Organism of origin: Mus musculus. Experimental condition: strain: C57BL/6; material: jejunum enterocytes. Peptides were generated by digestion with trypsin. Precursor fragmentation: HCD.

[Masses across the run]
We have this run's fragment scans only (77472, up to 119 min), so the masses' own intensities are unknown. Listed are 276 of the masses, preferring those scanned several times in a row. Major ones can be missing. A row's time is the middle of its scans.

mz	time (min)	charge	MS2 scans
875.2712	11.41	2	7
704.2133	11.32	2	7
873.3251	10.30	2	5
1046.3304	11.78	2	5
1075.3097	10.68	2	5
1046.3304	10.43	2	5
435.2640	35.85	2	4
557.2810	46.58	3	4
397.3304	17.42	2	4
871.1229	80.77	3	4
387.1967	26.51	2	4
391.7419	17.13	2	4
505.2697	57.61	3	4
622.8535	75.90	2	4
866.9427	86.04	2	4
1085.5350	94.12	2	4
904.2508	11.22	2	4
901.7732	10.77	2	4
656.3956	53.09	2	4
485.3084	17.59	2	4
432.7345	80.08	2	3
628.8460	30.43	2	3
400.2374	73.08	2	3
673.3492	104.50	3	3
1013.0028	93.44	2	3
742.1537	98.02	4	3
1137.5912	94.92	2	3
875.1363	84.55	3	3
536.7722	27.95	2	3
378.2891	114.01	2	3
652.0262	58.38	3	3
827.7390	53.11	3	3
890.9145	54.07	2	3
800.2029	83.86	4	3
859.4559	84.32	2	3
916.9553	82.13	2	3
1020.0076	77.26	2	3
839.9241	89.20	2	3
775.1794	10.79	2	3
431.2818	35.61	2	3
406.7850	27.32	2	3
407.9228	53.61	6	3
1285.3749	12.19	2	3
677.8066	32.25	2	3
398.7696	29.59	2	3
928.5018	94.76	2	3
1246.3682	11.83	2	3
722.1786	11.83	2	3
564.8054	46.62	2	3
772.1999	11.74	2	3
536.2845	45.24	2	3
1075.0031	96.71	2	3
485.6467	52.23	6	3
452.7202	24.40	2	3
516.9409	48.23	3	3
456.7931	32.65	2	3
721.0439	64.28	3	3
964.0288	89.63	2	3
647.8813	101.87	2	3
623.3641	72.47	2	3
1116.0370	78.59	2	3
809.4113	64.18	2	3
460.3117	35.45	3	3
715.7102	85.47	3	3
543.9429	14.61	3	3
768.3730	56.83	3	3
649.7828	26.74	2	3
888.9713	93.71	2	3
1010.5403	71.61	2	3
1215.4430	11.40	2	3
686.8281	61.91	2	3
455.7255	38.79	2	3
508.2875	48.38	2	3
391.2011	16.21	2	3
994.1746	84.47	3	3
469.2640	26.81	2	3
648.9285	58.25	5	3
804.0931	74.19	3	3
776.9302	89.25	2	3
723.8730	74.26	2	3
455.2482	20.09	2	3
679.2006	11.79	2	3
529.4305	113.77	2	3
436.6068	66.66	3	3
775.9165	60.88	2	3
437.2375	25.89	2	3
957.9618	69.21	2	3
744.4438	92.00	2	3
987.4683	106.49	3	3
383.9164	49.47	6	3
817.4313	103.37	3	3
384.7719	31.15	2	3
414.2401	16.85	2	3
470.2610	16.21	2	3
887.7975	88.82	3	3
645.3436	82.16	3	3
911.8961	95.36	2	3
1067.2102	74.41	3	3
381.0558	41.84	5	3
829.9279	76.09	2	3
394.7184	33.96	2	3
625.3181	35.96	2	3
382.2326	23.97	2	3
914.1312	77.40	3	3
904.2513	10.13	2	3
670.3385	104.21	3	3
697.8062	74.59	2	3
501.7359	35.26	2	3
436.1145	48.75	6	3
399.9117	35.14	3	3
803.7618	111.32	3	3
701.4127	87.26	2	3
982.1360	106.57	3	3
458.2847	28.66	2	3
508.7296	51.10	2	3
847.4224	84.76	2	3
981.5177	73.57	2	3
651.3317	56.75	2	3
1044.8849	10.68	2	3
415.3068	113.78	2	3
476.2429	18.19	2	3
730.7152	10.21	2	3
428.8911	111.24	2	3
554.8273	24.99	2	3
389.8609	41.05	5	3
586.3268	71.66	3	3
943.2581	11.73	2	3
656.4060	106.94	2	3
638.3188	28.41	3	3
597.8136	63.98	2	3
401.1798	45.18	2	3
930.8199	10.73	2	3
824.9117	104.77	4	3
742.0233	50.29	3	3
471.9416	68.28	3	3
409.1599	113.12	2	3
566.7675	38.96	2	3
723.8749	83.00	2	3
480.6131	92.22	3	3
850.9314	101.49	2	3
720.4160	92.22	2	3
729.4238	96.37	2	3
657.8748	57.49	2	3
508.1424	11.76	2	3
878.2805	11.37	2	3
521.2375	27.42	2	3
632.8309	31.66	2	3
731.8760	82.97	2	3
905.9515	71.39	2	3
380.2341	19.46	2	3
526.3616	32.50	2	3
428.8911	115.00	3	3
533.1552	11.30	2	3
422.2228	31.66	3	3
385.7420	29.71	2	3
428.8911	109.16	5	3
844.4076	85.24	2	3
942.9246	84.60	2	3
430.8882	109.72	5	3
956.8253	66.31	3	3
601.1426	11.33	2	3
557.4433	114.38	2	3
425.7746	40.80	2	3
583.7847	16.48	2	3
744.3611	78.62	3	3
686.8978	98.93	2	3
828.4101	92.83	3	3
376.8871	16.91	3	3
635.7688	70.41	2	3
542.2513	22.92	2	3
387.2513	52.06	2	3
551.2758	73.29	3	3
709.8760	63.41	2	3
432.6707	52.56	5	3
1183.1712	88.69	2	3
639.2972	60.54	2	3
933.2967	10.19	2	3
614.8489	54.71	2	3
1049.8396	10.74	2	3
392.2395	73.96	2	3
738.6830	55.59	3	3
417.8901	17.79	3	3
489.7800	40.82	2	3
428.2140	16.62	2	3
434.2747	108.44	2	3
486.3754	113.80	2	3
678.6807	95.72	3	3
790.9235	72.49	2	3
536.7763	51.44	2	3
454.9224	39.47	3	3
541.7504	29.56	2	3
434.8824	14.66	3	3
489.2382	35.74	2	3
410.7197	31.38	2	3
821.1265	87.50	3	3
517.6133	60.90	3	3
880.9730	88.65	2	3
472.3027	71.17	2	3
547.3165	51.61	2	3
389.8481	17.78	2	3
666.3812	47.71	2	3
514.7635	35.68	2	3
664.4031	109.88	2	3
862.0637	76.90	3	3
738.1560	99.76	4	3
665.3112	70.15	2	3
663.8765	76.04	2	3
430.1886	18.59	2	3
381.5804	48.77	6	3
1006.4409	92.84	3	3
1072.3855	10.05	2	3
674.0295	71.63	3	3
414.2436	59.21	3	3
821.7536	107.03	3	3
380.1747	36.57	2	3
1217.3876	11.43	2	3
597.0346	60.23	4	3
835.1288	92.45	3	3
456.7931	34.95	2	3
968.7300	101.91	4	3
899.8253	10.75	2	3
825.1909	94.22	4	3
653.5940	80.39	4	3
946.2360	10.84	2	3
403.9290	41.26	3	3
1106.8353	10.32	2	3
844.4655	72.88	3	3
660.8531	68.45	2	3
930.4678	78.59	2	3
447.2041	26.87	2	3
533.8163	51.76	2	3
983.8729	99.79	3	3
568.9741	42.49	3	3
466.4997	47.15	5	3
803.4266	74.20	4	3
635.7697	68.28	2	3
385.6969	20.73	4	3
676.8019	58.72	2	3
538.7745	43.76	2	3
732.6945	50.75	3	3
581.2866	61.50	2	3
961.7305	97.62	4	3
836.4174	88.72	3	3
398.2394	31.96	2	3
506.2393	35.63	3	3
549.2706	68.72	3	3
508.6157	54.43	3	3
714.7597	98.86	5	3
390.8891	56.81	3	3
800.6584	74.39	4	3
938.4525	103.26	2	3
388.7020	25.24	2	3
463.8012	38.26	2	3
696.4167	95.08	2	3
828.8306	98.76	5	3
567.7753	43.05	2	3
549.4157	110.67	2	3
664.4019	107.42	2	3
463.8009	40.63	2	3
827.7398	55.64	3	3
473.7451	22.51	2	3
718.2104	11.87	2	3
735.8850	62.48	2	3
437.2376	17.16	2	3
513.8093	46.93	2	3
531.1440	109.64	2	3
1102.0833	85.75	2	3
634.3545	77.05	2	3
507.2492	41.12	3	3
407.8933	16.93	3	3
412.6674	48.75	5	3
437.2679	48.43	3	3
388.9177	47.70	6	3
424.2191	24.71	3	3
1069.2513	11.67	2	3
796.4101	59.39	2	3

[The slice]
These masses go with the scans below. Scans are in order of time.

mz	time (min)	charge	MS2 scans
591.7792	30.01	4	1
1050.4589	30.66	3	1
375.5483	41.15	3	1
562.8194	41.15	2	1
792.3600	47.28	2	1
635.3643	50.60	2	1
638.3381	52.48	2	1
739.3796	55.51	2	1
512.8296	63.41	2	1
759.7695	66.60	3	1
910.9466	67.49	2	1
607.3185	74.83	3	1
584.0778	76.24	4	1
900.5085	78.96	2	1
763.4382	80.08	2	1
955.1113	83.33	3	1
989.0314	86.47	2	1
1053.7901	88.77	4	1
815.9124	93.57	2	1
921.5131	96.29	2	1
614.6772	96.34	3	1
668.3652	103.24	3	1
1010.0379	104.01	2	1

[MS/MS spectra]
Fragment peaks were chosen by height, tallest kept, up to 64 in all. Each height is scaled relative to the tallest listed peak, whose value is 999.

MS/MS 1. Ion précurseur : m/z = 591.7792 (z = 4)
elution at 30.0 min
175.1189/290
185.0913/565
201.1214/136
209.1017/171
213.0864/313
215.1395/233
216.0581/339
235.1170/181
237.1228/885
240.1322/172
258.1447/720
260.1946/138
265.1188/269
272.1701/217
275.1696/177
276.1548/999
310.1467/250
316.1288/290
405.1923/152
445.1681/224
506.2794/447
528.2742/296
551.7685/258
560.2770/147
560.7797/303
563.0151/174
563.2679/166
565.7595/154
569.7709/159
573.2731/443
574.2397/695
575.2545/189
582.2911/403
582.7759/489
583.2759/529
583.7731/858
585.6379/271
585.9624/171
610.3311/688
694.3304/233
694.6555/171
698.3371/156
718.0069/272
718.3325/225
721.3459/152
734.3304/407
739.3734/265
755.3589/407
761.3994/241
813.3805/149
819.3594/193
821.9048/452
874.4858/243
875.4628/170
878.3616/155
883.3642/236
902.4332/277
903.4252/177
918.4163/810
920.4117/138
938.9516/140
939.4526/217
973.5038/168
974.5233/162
Assignments: 275.1696 y3 +GAK, 610.3311 y6 +PTH, 739.3734 y7 +E, 902.4332 y8 +Y, 821.9048 y15(2+), 938.9516 y17(2+) +PH, 694.3304 y19(3+) +GM(+15.99), 718.0069 y20(3+) +A, 213.0864 b2 +DP, 819.3594 b8, 813.3805 b15(2+), 201.1214 y2-17, 258.1447 y3-17, 185.0913 a2, 939.4526 y17(2+) M+1
Sequence: DPAGM(+15.99)PHPETGKDLYEPTHGAK [good]

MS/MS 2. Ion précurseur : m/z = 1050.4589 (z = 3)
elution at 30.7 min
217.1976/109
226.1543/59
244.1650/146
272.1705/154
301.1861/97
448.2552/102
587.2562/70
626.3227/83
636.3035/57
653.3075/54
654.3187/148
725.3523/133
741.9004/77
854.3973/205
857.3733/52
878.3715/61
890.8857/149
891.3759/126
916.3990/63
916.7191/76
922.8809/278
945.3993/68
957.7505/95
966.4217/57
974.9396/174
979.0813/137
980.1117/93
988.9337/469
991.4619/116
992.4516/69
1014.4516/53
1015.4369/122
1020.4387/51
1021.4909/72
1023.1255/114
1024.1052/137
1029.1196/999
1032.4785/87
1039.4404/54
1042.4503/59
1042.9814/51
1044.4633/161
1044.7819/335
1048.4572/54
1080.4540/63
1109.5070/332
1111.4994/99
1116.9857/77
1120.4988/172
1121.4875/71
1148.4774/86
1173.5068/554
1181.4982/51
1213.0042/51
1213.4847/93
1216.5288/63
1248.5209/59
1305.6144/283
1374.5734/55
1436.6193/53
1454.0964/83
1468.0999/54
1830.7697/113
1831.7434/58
Assignments: 244.1650 y2 +PK, 301.1861 y3 +G, 448.2552 y4 +F, 1173.5068 y10, 587.2562 y10(2+), 922.8809 y15(2+), 1015.4369 y17(2+) +GK, 1148.4774 y19(2+) +HE, 1213.0042 y20(2+) +E, 1248.5209 y21(2+) +A, 945.3993 y25(3+), 1468.0999 y26(2+) +T, 979.0813 y26(3+), 654.3187 b7, 725.3523 b8 +A, 854.3973 b9 +E, 991.4619 b10 +H, 1120.4988 b11 +E, 1305.6144 b13 +GK, 653.3075 b13(2+), 988.9337 b18(2+), 226.1543 y2-18, 1109.5070 y10-64, 890.8857 y15-64(2+), 1216.5288 y21-64(2+), 636.3035 b7-18, 626.3227 a7, 1029.1196 parent-64(3+), 1044.4633 parent-18(3+), 1044.7819 parent-17(3+)
Sequence: TLTSGGHAEHEGKPYC(+57.02)NHPC(+57.02)YSAM(+15.99)FGPK [good]

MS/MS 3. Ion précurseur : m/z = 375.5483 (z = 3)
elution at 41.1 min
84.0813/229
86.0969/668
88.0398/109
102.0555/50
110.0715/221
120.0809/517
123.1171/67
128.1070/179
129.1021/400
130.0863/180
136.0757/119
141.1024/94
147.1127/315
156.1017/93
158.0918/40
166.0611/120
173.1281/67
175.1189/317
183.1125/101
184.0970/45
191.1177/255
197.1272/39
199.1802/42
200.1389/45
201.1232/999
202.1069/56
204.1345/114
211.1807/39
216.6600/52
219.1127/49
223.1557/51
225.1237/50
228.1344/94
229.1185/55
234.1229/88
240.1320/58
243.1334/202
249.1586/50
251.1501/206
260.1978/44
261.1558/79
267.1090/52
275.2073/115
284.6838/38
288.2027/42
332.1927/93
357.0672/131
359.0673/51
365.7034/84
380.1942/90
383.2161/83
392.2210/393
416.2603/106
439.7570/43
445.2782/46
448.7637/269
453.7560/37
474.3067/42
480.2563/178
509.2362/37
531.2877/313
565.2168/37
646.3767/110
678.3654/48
Assignments: 147.1127 y1 +K, 275.2073 y2 +K, 646.3767 y5 +ELE, 392.2210 y6(2+) +H, 448.7637 y7(2+) +I, 229.1185 b2 +DI, 240.1320 b4(2+) +IH, 129.1021 y1-18, 130.0863 y1-17, 383.2161 y6-18(2+), 439.7570 y7-18(2+), 88.0398 a1, 201.1232 a2, 223.1557 internal IH-28, 225.1237 internal EL-18, 243.1334 internal EL, 251.1501 internal IH, 267.1090 internal HE, 380.1942 internal IHE, 509.2362 internal HELE, 84.0813 imm K-17, 86.0969 imm L/I, 102.0555 imm E, 110.0715 imm H
Sequence: DIIHELEKK [firm]

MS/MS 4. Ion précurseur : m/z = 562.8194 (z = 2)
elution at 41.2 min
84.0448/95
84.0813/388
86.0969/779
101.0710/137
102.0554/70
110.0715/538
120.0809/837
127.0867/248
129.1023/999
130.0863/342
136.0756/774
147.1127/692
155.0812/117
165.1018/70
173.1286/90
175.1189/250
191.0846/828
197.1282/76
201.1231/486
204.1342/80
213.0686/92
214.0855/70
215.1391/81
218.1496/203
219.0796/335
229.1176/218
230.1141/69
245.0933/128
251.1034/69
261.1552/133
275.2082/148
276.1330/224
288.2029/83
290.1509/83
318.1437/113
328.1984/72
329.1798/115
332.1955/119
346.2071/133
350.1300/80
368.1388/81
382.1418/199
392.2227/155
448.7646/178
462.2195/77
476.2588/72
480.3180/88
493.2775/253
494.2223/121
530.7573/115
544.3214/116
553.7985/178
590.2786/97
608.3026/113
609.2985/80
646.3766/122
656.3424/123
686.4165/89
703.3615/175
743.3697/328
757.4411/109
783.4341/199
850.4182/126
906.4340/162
The same neutral mass as scan 3, at another charge and at about the same time. Shared peaks include that scan's b2, y1, y2, y5, y6(2+) and y7(2+).
Assignments: 147.1127 y1 +K, 275.2082 y2 +K, 646.3766 y5 +ELE, 783.4341 y6 +H, 392.2227 y6(2+), 448.7646 y7(2+) +I, 229.1176 b2 +DI, 608.3026 b5 +IHE, 850.4182 b7 +LE, 129.1023 y1-18, 130.0863 y1-17, 201.1231 a2, 84.0448 imm E-18, 84.0813 imm K-17, 86.0969 imm L/I, 102.0554 imm E, 110.0715 imm H
Sequence: DIIHELEKK [firm]
Apparently also in the isolation window: M(+15.99)AYSYFQAK [z=2] - 218.1496 y2, 219.0796 b2, 346.2071 y3, 382.1418 b3, 493.2775 y4, 656.3424 y5, 743.3697 y6, 906.4340 y7

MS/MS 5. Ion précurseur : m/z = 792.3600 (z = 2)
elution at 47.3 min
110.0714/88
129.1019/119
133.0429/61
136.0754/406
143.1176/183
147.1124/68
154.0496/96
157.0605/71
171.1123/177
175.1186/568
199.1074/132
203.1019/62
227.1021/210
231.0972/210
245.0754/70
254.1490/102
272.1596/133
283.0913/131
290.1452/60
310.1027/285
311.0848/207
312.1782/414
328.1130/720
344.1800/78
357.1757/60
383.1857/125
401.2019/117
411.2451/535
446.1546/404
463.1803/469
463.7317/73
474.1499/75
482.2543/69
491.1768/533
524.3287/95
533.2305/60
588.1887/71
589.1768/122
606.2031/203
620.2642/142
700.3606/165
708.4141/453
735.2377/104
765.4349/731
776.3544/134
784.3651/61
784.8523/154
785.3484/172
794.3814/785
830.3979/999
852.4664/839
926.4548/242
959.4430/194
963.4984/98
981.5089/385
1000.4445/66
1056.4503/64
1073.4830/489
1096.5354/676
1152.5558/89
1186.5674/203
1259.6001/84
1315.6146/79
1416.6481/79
Assignments: 175.1186 y1 +R, 171.1123 b2 +GI, 143.1176 a2, 133.0429 imm C(cam)
Sequence: GIC(+57.02)QSEENGSFLSR [tentative]

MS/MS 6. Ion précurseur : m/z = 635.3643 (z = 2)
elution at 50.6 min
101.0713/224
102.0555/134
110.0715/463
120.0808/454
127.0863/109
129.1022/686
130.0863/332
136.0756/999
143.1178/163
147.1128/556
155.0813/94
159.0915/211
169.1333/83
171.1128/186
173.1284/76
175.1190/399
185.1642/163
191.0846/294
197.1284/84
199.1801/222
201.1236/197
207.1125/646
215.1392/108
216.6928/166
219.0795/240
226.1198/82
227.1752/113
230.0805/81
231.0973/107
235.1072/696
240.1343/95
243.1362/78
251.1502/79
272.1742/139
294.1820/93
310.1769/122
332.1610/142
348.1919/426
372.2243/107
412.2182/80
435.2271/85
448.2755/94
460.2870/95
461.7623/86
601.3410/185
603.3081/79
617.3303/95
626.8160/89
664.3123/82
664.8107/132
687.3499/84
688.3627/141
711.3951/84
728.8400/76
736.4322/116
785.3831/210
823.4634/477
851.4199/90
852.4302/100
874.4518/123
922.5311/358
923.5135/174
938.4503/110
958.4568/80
Assignments: 147.1128 y1 +K, 460.2870 y4 +ANK, 736.4322 y6 +YI, 823.4634 y7 +S, 922.5311 y8 +V, 235.1072 b2 +SF, 348.1919 b3 +L, 129.1022 y1-18, 130.0863 y1-17, 372.2243 y3-17, 207.1125 a2, 120.0808 imm F, 136.0756 imm Y
Sequence: SFLVSYIANKK [firm]

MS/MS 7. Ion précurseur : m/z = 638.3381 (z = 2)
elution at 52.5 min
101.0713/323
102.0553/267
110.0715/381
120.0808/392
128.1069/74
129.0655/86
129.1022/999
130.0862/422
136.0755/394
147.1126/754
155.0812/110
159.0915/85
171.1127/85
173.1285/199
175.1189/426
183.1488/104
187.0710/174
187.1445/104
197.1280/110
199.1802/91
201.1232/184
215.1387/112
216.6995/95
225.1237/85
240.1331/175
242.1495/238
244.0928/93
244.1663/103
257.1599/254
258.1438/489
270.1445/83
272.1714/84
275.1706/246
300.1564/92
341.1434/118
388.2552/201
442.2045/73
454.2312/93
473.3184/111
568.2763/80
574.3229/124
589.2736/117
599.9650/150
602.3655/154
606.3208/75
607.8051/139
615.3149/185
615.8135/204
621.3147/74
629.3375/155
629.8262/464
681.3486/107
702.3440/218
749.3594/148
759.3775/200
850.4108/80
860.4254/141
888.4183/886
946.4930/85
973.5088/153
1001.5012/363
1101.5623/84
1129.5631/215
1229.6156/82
Assignments: 147.1126 y1 +K, 275.1706 y2 +Q, 388.2552 y3 +L, 574.3229 y5 +GE, 442.2045 b3 +(+42.01)-RNE, 589.2736 b4 +F, 759.3775 b6 +LG, 888.4183 b7 +E, 1001.5012 b8 +L, 1129.5631 b9 +Q, 129.1022 y1-18, 130.0862 y1-17, 257.1599 y2-18, 258.1438 y2-17, 946.4930 y8-17, 860.4254 a7, 973.5088 a8, 1101.5623 a9, 629.3375 parent-18(2+), 629.8262 parent-17(2+), 171.1127 internal LG, 187.0710 internal GE, 242.1495 internal LQ, 244.0928 internal NE, 300.1564 internal LGE, 101.0713 imm Q, 102.0553 imm E, 120.0808 imm F
Sequence: (+42.01)-RNEFLGELQK [speculative]

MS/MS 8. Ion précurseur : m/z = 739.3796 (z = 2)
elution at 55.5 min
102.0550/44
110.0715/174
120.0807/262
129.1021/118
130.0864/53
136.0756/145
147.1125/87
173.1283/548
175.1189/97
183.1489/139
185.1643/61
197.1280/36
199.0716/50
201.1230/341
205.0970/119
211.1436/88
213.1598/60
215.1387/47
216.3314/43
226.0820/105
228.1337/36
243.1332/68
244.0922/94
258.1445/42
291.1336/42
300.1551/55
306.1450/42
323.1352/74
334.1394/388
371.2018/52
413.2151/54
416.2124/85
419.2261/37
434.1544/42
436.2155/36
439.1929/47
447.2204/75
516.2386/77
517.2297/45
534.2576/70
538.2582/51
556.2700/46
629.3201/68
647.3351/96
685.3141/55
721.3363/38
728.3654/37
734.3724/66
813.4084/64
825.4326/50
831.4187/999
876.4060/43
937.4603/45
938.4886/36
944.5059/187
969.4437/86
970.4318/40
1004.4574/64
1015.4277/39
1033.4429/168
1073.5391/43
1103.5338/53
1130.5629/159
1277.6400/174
Assignments: 147.1125 y1 +K, 734.3724 y8, 416.2124 y9(2+) +P, 944.5059 y10 +L, 1073.5391 y11 +E, 1130.5629 y12 +G, 1277.6400 y13 +F, 201.1230 b2 +TV, 534.2576 b5 +FGE, 647.3351 b6 +L, 831.4187 b8 +PS, 1103.5338 b12, 129.1021 y1-18, 130.0864 y1-17, 258.1445 y2-18, 516.2386 b5-18, 629.3201 b6-18, 813.4084 b8-18, 173.1283 a2, 183.1489 internal LP-28, 205.0970 internal FG, 211.1436 internal LP, 215.1387 internal EL-28, 243.1332 internal EL, 300.1551 internal GEL, 334.1394 internal FGE, 447.2204 internal FGEL, 102.0550 imm E, 120.0807 imm F
Sequence: TVFGELPSGGGTVEK [firm]

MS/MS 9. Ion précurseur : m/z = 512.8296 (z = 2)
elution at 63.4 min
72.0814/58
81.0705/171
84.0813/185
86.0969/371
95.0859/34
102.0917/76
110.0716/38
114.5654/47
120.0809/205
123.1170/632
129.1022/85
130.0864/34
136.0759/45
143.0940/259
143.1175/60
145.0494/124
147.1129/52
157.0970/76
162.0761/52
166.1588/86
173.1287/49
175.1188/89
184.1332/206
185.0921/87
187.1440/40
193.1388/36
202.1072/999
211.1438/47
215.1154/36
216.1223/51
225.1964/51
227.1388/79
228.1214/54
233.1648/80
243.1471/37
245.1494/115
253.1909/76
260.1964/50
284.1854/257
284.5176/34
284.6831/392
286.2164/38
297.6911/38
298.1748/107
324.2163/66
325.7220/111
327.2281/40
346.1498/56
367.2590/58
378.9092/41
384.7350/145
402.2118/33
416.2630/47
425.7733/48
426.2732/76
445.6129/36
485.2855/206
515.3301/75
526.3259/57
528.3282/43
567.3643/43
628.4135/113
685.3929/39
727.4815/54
Assignments: 175.1188 y1 +R, 416.2630 y4 +AVA, 515.3301 y5 +V, 628.4135 y6 +L, 727.4815 y7 +V, 185.0921 b2 +SP, 298.1748 b3 +L, 157.0970 a2, 72.0814 imm V, 86.0969 imm L/I
Sequence: SPLVLVAVAR [firm]

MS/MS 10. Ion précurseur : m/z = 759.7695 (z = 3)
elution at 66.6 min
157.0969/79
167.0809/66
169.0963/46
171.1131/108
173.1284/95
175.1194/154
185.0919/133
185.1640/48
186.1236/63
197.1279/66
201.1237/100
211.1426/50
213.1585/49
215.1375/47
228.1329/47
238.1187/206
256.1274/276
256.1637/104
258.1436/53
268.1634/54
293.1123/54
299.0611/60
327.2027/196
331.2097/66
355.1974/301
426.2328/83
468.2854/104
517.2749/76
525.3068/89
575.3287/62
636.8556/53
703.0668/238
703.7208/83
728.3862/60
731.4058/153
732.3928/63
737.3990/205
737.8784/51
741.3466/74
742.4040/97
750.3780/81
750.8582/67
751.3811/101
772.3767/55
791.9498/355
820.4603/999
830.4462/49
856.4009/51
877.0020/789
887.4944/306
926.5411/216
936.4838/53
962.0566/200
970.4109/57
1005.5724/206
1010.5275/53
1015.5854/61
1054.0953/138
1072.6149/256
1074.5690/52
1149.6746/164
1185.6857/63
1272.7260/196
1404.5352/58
Assignments: 175.1194 y1 +R, 331.2097 y3 +GV, 517.2749 y5 +GE, 731.4058 y7 +TI, 887.4944 y9 +GV, 1015.5854 y10 +K, 1072.6149 y11 +G, 1185.6857 y12 +I, 1272.7260 y13 +S, 791.9498 y16(2+) +PNV, 820.4603 y17(2+) +G, 877.0020 y18(2+) +L, 926.5411 y19(2+) +V, 962.0566 y20(2+) +A, 1054.0953 y22(2+) +PS, 703.0668 y22(3+), 171.1131 b2 +VA, 268.1634 b3 +P, 355.1974 b4 +S, 426.2328 b5 +A, 525.3068 b6 +V, 1005.5724 b11, 327.2027 a4, 157.0969 internal GV, 167.0809 internal PS-18, 169.0963 internal AP, 173.1284 internal SI-28, 185.0919 internal PS, 185.1640 internal VL-28, 186.1236 internal GK, 197.1279 internal TI-18, 201.1237 internal SI, 213.1585 internal VL, 215.1375 internal TI, 238.1187 internal APS-18, 256.1274 internal APS, 258.1436 internal SAV, 468.2854 internal PSAVL
Sequence: VAPSAVLGPNVSIGKGVTIGEGVR [firm]

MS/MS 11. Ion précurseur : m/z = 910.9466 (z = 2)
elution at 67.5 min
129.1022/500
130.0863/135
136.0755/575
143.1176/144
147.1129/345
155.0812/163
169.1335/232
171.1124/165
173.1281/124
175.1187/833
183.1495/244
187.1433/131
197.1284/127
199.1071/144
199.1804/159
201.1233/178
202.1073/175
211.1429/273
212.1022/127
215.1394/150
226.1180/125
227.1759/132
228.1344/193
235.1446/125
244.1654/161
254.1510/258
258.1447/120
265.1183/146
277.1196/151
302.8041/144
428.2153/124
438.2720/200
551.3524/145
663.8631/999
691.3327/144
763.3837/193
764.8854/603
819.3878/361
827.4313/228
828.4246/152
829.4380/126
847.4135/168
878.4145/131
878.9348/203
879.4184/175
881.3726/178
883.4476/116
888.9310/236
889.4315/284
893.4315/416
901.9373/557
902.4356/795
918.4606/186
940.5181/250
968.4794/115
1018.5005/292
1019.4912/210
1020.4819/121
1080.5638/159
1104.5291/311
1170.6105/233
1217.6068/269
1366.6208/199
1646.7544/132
Assignments: 175.1187 y1 +R, 827.4313 y7, 940.5181 y8 +L, 1170.6105 y10 +TE, 663.8631 y11(2+) +R, 764.8854 y13(2+) +SD, 881.3726 b7, 1646.7544 b14, 265.1183 a2, 901.9373 parent-18(2+), 902.4356 parent-17(2+), 136.0755 imm Y
Sequence: YESDRTELGFTSFIR [good]

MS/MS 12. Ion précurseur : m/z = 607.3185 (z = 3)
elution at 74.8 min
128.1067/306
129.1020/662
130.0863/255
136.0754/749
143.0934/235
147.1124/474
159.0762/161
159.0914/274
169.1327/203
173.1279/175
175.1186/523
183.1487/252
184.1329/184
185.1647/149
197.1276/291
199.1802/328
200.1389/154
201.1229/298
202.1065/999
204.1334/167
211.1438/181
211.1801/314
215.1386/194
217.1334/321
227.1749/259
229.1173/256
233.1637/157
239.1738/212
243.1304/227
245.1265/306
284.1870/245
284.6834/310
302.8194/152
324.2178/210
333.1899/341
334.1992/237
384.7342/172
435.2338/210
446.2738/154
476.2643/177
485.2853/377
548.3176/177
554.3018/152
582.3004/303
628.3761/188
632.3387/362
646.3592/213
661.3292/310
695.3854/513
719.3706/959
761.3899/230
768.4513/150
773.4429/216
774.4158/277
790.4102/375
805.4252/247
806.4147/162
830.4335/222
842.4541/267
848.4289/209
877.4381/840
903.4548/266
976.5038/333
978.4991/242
Assignments: 147.1124 y1 +K, 333.1899 y2 +W, 446.2738 y3 +L, 632.3387 y5 +GE, 719.3706 y6 +S, 790.4102 y7 +A, 877.4381 y8 +S, 245.1265 b2 +FP, 582.3004 b5 +SHL, 695.3854 b6 +L, 842.4541 b7 +F, 129.1020 y1-18, 130.0863 y1-17, 217.1334 a2, 435.2338 internal PSHL, 548.3176 internal PSHLL, 159.0914 imm W
Sequence: FPSHLLFTSASGELWK [firm]

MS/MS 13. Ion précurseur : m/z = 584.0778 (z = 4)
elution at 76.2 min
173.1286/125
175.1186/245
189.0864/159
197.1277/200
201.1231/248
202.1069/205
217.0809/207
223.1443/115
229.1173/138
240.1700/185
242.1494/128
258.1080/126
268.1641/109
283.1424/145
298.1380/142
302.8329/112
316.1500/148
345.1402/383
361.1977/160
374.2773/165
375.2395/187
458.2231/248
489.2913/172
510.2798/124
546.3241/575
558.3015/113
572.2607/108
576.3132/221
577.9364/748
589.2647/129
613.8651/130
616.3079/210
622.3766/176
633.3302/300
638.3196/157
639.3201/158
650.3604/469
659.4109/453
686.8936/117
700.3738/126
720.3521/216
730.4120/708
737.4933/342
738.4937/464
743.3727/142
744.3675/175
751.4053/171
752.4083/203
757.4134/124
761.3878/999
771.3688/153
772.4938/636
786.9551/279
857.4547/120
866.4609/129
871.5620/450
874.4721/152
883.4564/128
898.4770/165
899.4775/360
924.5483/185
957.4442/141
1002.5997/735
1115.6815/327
Assignments: 374.2773 y3 +KVK, 546.3241 y5 +GD, 659.4109 y6 +L, 772.4938 y7 +L, 871.5620 y8 +V, 1002.5997 y9 +M, 1115.6815 y10 +I, 622.3766 y11(2+) +Q, 686.8936 y12(2+) +E, 730.4120 y13(2+) +S, 786.9551 y14(2+) +I, 375.2395 b3 +KFV, 576.3132 b6 +GGS, 633.3302 b7 +G, 761.3878 b8 +Q, 874.4721 b9 +I, 613.8651 y11-17(2+), 558.3015 b6-18, 616.3079 b7-17, 743.3727 b8-18, 744.3675 b8-17, 857.4547 b9-17, 173.1286 internal IS-28, 189.0864 internal SE-28, 201.1231 internal IS, 217.0809 internal SE, 242.1494 internal QI, 258.1080 internal EQ, 345.1402 internal SEQ, 458.2231 internal QISE
Sequence: KFVGGSGQISEQIMVLLGDKVK [firm]

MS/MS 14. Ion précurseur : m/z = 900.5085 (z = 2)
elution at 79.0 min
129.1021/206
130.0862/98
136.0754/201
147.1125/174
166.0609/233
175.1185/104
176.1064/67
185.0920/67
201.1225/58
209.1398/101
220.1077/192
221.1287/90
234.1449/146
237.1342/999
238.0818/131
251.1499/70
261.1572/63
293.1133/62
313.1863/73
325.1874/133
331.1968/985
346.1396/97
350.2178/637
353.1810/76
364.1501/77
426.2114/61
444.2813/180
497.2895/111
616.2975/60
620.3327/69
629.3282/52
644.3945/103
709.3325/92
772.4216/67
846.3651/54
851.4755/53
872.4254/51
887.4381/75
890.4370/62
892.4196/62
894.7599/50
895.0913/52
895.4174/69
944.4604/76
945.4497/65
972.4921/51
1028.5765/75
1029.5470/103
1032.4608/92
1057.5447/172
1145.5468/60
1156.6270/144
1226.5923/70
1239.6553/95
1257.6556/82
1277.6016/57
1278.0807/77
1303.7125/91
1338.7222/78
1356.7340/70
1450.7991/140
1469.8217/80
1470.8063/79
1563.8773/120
Assignments: 147.1125 y1 +K, 234.1449 y2 +S, 331.1968 y3 +P, 444.2813 y4 +I, 644.3945 y6 +TV, 1303.7125 y12, 1450.7991 y13 +F, 1563.8773 y14 +I, 237.1342 b2 +VH, 350.2178 b3 +I, 497.2895 b4 +F, 772.4216 b6 +FQ, 887.4381 b7 +D, 944.4604 b8 +G, 1057.5447 b9 +L, 1156.6270 b10 +V, 1257.6556 b11 +T, 629.3282 b11(2+), 1356.7340 b12 +V, 1469.8217 b13 +I, 129.1021 y1-18, 130.0862 y1-17, 313.1863 y3-18, 1239.6553 b11-18, 620.3327 b11-18(2+), 1338.7222 b12-18, 209.1398 a2, 1029.5470 a9, 185.0920 internal PS, 201.1225 internal VT, 251.1499 internal HI, 261.1572 internal IF
Sequence: VHIFFQDGLVTVIPSK [firm]

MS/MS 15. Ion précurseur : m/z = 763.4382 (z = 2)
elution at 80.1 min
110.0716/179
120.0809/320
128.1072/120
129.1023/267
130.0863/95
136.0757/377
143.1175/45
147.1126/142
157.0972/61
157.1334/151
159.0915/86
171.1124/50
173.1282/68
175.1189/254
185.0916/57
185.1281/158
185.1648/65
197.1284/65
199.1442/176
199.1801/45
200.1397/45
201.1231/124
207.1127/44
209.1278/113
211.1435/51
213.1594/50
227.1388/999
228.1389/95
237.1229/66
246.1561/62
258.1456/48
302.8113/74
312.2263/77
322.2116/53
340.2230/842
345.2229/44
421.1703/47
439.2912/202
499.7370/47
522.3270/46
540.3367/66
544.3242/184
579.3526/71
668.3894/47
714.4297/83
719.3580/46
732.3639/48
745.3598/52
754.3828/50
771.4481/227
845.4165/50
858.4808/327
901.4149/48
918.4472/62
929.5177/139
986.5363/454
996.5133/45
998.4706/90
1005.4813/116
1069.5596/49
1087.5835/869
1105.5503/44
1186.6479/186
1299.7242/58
Assignments: 175.1189 y1 +R, 246.1561 y2 +A, 345.2229 y3 +V, 544.3242 y6 +GAA, 714.4297 y8 +GI, 771.4481 y9 +G, 858.4808 y10 +S, 929.5177 y11 +A, 986.5363 y12 +G, 1087.5835 y13 +T, 1186.6479 y14 +V, 1299.7242 y15 +L, 227.1388 b2 +(+42.01)-LA, 340.2230 b3 +L, 439.2912 b4 +V, 540.3367 b5 +T, 668.3894 b7 +GA, 1069.5596 y13-18, 209.1278 b2-18, 322.2116 b3-18, 522.3270 b5-18, 579.3526 b6-18, 128.1072 a1, 199.1442 a2, 312.2263 a3, 143.1175 internal GI-28, 157.1334 internal AL-28, 171.1124 internal GI, 173.1282 internal VT-28, 185.1281 internal AL, 185.1648 internal LV-28, 201.1231 internal VT, 213.1594 internal LV, 258.1456 internal VTG
Sequence: (+42.01)-LALVTGASGGIGAAVAR [fair]

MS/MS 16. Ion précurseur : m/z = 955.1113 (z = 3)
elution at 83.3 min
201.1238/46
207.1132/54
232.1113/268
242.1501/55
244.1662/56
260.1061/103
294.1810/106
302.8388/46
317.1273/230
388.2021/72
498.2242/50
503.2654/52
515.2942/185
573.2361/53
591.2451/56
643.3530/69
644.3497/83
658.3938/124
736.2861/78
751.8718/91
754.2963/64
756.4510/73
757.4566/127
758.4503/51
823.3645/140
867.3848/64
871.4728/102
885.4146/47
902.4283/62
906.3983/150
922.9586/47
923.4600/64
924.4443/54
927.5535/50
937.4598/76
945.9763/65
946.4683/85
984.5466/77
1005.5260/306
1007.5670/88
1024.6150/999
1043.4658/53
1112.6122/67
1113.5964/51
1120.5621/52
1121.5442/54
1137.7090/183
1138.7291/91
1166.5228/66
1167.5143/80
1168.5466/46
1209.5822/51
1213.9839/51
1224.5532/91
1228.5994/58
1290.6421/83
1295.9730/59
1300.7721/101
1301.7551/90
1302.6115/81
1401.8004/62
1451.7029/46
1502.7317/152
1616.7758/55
Assignments: 294.1810 y2 +FK, 1005.5260 y8, 503.2654 y8(2+), 1120.5621 y9 +D, 1290.6421 y11 +GI, 1502.7317 y13 +PD, 751.8718 y13(2+), 1616.7758 y14 +N, 1224.5532 y22(2+), 1302.6115 y24(2+) +GV, 260.1061 b2 +C(+57.02)V, 317.1273 b3 +G, 232.1113 a2
Sequence: C(+57.02)VGVGESDGSIWNPDGIDPKELEDFK [good]

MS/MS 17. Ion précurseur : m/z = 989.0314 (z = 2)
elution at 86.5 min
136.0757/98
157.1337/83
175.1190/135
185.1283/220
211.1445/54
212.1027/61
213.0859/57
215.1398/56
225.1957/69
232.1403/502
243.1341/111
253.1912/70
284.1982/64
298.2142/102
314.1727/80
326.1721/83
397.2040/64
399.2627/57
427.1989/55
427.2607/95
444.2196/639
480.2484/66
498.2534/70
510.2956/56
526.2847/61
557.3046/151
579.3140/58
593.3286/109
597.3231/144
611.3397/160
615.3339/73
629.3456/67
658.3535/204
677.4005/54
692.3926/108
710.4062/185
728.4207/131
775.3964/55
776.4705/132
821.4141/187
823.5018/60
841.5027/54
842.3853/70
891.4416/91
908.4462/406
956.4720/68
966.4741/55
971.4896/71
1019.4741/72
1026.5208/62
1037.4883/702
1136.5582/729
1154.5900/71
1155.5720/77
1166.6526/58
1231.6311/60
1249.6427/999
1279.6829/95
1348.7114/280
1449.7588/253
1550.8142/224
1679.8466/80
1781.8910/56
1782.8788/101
Assignments: 175.1190 y1 +R, 232.1403 y2 +G, 444.2196 y4 +PD, 557.3046 y5 +L, 658.3535 y6 +T, 821.4141 y7 +Y, 908.4462 y8 +S, 1037.4883 y9 +E, 1136.5582 y10 +V, 1249.6427 y11 +L, 1348.7114 y12 +V, 1449.7588 y13 +T, 1550.8142 y14 +T, 1679.8466 y15 +E, 185.1283 b2 +LA, 298.2142 b3 +L, 629.3456 b6 +ETT, 728.4207 b7 +V, 841.5027 b8 +L, 1019.4741 y9-18, 1231.6311 y11-18, 510.2956 b5-18, 611.3397 b6-18, 710.4062 b7-18, 157.1337 a2, 211.1445 internal LP, 213.0859 internal PD, 215.1398 internal TL, 243.1341 internal LE, 314.1727 internal ALE, 326.1721 internal LPD, 136.0757 imm Y
Sequence: LALETTVLVESYTLPDGR [firm]

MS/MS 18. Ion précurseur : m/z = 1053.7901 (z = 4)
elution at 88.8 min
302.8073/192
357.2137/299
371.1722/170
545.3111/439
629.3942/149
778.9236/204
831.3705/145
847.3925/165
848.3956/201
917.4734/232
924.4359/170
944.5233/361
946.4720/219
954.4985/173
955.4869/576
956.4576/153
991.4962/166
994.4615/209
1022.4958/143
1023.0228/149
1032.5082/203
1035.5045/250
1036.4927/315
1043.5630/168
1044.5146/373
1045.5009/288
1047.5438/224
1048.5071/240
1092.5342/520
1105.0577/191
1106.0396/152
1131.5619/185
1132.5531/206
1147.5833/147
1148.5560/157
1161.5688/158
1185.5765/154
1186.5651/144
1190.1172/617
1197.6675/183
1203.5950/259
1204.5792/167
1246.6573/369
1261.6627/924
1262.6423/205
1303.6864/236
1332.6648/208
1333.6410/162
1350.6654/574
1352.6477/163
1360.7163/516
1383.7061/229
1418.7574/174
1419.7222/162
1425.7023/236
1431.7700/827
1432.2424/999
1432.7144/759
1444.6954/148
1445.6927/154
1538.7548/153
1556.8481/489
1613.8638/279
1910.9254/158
Assignments: 545.3111 y5, 924.4359 y8 +SEY, 1092.5342 y10 +PA, 1262.6423 y12 +GL, 1425.7023 y13 +Y, 955.4869 y17(2+), 1047.5438 y19(2+) +LA, 1105.0577 y20(2+) +D, 1190.1172 y22(2+) +GL, 1246.6573 y23(2+) +L, 357.2137 b3 +EKV, 917.4734 b9, 1132.5531 b11 +SQ, 1203.5950 b12 +A, 1350.6654 b13 +F, 946.4720 y17-18(2+), 1185.5765 b12-18, 1186.5651 b12-17, 1332.6648 b13-18, 1333.6410 b13-17, 371.1722 internal PC(+57.02)I
Sequence: EKVPGSYGVSQAFPC(+57.02)ILGLDLAPHHIYGLPASEYPGLMK [good]

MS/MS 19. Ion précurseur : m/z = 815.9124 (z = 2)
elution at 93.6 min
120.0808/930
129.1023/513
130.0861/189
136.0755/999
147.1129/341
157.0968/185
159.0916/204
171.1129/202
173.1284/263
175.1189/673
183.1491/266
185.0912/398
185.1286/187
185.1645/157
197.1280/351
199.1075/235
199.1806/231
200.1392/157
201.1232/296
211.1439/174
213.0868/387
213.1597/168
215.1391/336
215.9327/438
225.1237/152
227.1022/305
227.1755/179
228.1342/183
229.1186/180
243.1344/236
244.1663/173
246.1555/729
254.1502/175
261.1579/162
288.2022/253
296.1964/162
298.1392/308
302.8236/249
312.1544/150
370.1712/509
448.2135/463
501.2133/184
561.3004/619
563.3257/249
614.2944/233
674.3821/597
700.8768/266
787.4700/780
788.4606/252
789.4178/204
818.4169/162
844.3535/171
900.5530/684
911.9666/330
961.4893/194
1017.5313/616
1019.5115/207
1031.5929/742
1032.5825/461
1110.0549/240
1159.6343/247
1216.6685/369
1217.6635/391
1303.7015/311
Assignments: 175.1189 y1 +R, 246.1555 y2 +A, 448.2135 y4 +SD, 561.3004 y5 +L, 674.3821 y6 +L, 787.4700 y7 +L, 900.5530 y8 +L, 1031.5929 y9 +M, 1159.6343 y10 +Q, 1216.6685 y11 +G, 1303.7015 y12 +S, 700.8768 y13(2+) +P, 844.3535 b8, 370.1712 internal PSGQ, 501.2133 internal PSGQM, 614.2944 internal PSGQML, 1217.6635 y11 M+1
Sequence: DDPSGQMLLLLSDAR [firm]

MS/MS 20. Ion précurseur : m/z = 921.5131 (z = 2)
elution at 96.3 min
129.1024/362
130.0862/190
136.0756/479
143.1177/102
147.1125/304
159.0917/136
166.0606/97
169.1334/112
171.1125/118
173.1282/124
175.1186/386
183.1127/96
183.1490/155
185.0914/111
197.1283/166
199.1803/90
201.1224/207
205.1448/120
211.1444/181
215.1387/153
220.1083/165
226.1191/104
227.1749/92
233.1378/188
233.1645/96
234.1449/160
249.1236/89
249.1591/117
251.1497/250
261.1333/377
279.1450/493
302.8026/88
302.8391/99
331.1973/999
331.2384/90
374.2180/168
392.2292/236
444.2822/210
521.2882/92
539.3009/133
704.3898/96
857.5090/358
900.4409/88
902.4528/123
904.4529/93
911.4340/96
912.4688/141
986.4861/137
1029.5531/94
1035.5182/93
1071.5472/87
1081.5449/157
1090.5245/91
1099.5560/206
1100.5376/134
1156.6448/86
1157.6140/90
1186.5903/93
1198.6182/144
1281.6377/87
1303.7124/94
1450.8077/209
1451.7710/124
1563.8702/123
Against scan 14, this peptide measures about 42.01 Da heavier. Shared peaks include scan 14's y1, y2, y3, y4, y12, y13 and y14. Shifted by that mass: that scan's b2 to 279.1450, b3 to 392.2292, b4 to 539.3009, b8 to 986.4861, b9 to 1099.5560.
Assignments: 147.1125 y1 +K, 234.1449 y2 +S, 331.1973 y3 +P, 444.2822 y4 +I, 1156.6448 y11, 1303.7124 y12 +F, 1450.8077 y13 +F, 1563.8702 y14 +I, 279.1450 b2 +(+42.01)-VH, 392.2292 b3 +I, 539.3009 b4 +F, 986.4861 b8, 1099.5560 b9 +L, 1198.6182 b10 +V, 129.1024 y1-18, 130.0862 y1-17, 261.1333 b2-18, 374.2180 b3-18, 521.2882 b4-18, 911.4340 b7-18, 1081.5449 b9-18, 1281.6377 b11-18, 251.1497 a2, 143.1177 internal GL-28, 171.1125 internal GL, 173.1282 internal VT-28, 183.1127 internal VT-18, 183.1490 internal IP-28, 185.0914 internal PS, 201.1224 internal VT, 211.1444 internal IP
Sequence: (+42.01)-VHIFFQDGLVTVIPSK [fair]

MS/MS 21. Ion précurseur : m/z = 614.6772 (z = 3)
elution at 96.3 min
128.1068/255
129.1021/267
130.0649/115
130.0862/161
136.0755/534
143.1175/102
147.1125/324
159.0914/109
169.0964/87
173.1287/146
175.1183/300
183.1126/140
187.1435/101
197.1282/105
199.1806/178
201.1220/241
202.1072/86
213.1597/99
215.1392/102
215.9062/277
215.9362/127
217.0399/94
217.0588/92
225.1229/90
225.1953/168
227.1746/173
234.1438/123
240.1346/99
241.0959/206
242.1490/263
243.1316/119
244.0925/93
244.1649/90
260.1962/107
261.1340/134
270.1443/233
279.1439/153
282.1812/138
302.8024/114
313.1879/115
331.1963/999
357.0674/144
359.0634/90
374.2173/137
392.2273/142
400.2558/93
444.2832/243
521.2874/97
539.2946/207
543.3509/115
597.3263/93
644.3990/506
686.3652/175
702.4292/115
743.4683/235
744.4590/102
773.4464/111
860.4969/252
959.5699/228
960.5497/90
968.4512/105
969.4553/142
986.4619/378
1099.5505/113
Compared with scan 14, this peptide measures about 42.01 Da heavier. Recurring here: scan 14's y1, y2, y3, y4 and y6. Shifted by that mass: scan 14's b2 to 279.1439, b3 to 392.2273, b4 to 539.2946, b8 to 986.4619, b9 to 1099.5505.
Assignments: 147.1125 y1 +K, 234.1438 y2 +S, 331.1963 y3 +P, 444.2832 y4 +I, 543.3509 y5 +V, 644.3990 y6 +T, 743.4683 y7 +V, 279.1439 b2 +(+42.01)-VH, 392.2273 b3 +I, 539.2946 b4 +F, 686.3652 b5 +F, 986.4619 b8 +QDG, 1099.5505 b9 +L, 129.1021 y1-18, 130.0862 y1-17, 313.1879 y3-18, 261.1340 b2-18, 374.2173 b3-18, 521.2874 b4-18, 968.4512 b8-18, 969.4553 b8-17, 173.1287 internal VT-28, 183.1126 internal VT-18, 201.1220 internal VT, 213.1597 internal LV, 244.0925 internal QD
Sequence: (+42.01)-VHIFFQDGLVTVIPSK [good]

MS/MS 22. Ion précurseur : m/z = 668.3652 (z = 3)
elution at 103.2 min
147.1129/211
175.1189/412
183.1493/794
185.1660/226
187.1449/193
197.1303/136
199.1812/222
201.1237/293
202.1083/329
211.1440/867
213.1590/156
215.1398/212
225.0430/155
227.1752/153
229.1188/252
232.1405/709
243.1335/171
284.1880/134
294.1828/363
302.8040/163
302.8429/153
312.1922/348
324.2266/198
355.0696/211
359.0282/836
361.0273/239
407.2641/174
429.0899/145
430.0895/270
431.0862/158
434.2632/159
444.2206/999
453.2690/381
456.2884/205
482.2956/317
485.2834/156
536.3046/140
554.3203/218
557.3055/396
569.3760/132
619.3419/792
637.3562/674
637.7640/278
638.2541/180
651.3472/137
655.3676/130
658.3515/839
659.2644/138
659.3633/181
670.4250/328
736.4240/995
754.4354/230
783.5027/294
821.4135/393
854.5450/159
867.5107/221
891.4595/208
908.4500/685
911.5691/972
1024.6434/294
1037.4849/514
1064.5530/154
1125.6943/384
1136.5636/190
Relative to scan 17, this peptide measures about 26.03 Da heavier. Recurring here: scan 17's y2, y4, y5, y6, y7, y8, y9 and y10. Shifted by that mass: that scan's b6 to 655.3676, b7 to 754.4354, b8 to 867.5107.
Assignments: 175.1189 y1 +R, 232.1405 y2 +G, 444.2206 y4 +PD, 557.3055 y5 +L, 658.3515 y6 +T, 821.4135 y7 +Y, 908.4500 y8 +S, 1037.4849 y9 +E, 1136.5636 y10 +V, 211.1440 b2 +(+26.02)-LA, 324.2266 b3 +L, 453.2690 b4 +E, 554.3203 b5 +T, 655.3676 b6 +T, 754.4354 b7 +V, 867.5107 b8 +L, 536.3046 b5-18, 637.3562 b6-18, 736.4240 b7-18, 183.1493 a2, 185.1660 internal VL-28, 187.1449 internal TL-28, 197.1303 internal TL-18, 201.1237 internal TV, 213.1590 internal VL, 215.1398 internal TL, 229.1188 internal VE, 243.1335 internal LE, 294.1828 internal TLP-18, 312.1922 internal TLP
Sequence: (+26.02)-LALETTVLVESYTLPDGR [fair]

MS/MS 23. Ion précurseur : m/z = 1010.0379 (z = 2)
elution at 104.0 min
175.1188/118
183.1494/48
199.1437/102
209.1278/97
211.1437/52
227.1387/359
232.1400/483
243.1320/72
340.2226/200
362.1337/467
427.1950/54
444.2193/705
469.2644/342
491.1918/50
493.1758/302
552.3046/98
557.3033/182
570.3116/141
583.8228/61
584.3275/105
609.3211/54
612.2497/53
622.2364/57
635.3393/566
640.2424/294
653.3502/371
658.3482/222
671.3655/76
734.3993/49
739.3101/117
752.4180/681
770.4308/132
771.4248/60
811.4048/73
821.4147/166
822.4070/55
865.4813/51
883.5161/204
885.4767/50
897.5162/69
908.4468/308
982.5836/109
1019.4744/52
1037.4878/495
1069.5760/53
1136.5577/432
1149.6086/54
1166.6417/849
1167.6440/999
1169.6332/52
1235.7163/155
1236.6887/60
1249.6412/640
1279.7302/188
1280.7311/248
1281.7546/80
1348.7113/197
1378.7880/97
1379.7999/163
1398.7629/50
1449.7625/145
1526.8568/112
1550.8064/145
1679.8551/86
Against scan 17, this peptide measures about 42.01 Da heavier. The peaks in common include scan 17's y8, y9, y10, y11, y12, y13, y14 and y15. Shifted by that mass: scan 17's b2 to 227.1387, b3 to 340.2226, b6 to 671.3655, b7 to 770.4308, b8 to 883.5161.
Assignments: 175.1188 y1 +R, 232.1400 y2 +G, 444.2193 y4 +PD, 557.3033 y5 +L, 658.3482 y6 +T, 821.4147 y7 +Y, 908.4468 y8 +S, 1037.4878 y9 +E, 1136.5577 y10 +V, 1249.6412 y11 +L, 1348.7113 y12 +V, 1449.7625 y13 +T, 1550.8064 y14 +T, 1679.8551 y15 +E, 227.1387 b2 +(+42.01)-LA, 340.2226 b3 +L, 469.2644 b4 +E, 570.3116 b5 +T, 671.3655 b6 +T, 770.4308 b7 +V, 883.5161 b8 +L, 982.5836 b9 +V, 427.1950 y4-17, 1019.4744 y9-18, 209.1278 b2-18, 552.3046 b5-18, 653.3502 b6-18, 752.4180 b7-18, 199.1437 a2, 183.1494 internal LP-28, 211.1437 internal LP, 243.1320 internal LE
Sequence: (+42.01)-LALETTVLVESYTLPDGR [fair]

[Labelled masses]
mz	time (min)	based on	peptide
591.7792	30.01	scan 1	DPAGM(+15.99)PHPETGKDLYEPTHGAK
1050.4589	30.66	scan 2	TLTSGGHAEHEGKPYC(+57.02)NHPC(+57.02)YSAM(+15.99)FGPK
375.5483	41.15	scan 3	DIIHELEKK
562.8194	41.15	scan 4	DIIHELEKK
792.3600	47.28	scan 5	GIC(+57.02)QSEENGSFLSR (uncertain)
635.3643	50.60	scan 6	SFLVSYIANKK
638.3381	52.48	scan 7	(+42.01)-RNEFLGELQK (only a guess)
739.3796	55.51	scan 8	TVFGELPSGGGTVEK
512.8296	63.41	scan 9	SPLVLVAVAR
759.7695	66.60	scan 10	VAPSAVLGPNVSIGKGVTIGEGVR
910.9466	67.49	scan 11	YESDRTELGFTSFIR
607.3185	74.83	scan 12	FPSHLLFTSASGELWK
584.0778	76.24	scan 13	KFVGGSGQISEQIMVLLGDKVK
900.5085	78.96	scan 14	VHIFFQDGLVTVIPSK
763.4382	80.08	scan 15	(+42.01)-LALVTGASGGIGAAVAR (uncertain)
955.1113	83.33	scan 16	C(+57.02)VGVGESDGSIWNPDGIDPKELEDFK
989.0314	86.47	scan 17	LALETTVLVESYTLPDGR
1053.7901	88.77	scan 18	EKVPGSYGVSQAFPC(+57.02)ILGLDLAPHHIYGLPASEYPGLMK
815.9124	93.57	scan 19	DDPSGQMLLLLSDAR
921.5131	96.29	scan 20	(+42.01)-VHIFFQDGLVTVIPSK (uncertain)
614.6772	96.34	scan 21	(+42.01)-VHIFFQDGLVTVIPSK
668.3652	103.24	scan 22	(+26.02)-LALETTVLVESYTLPDGR (uncertain)
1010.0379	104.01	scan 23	(+42.01)-LALETTVLVESYTLPDGR (uncertain)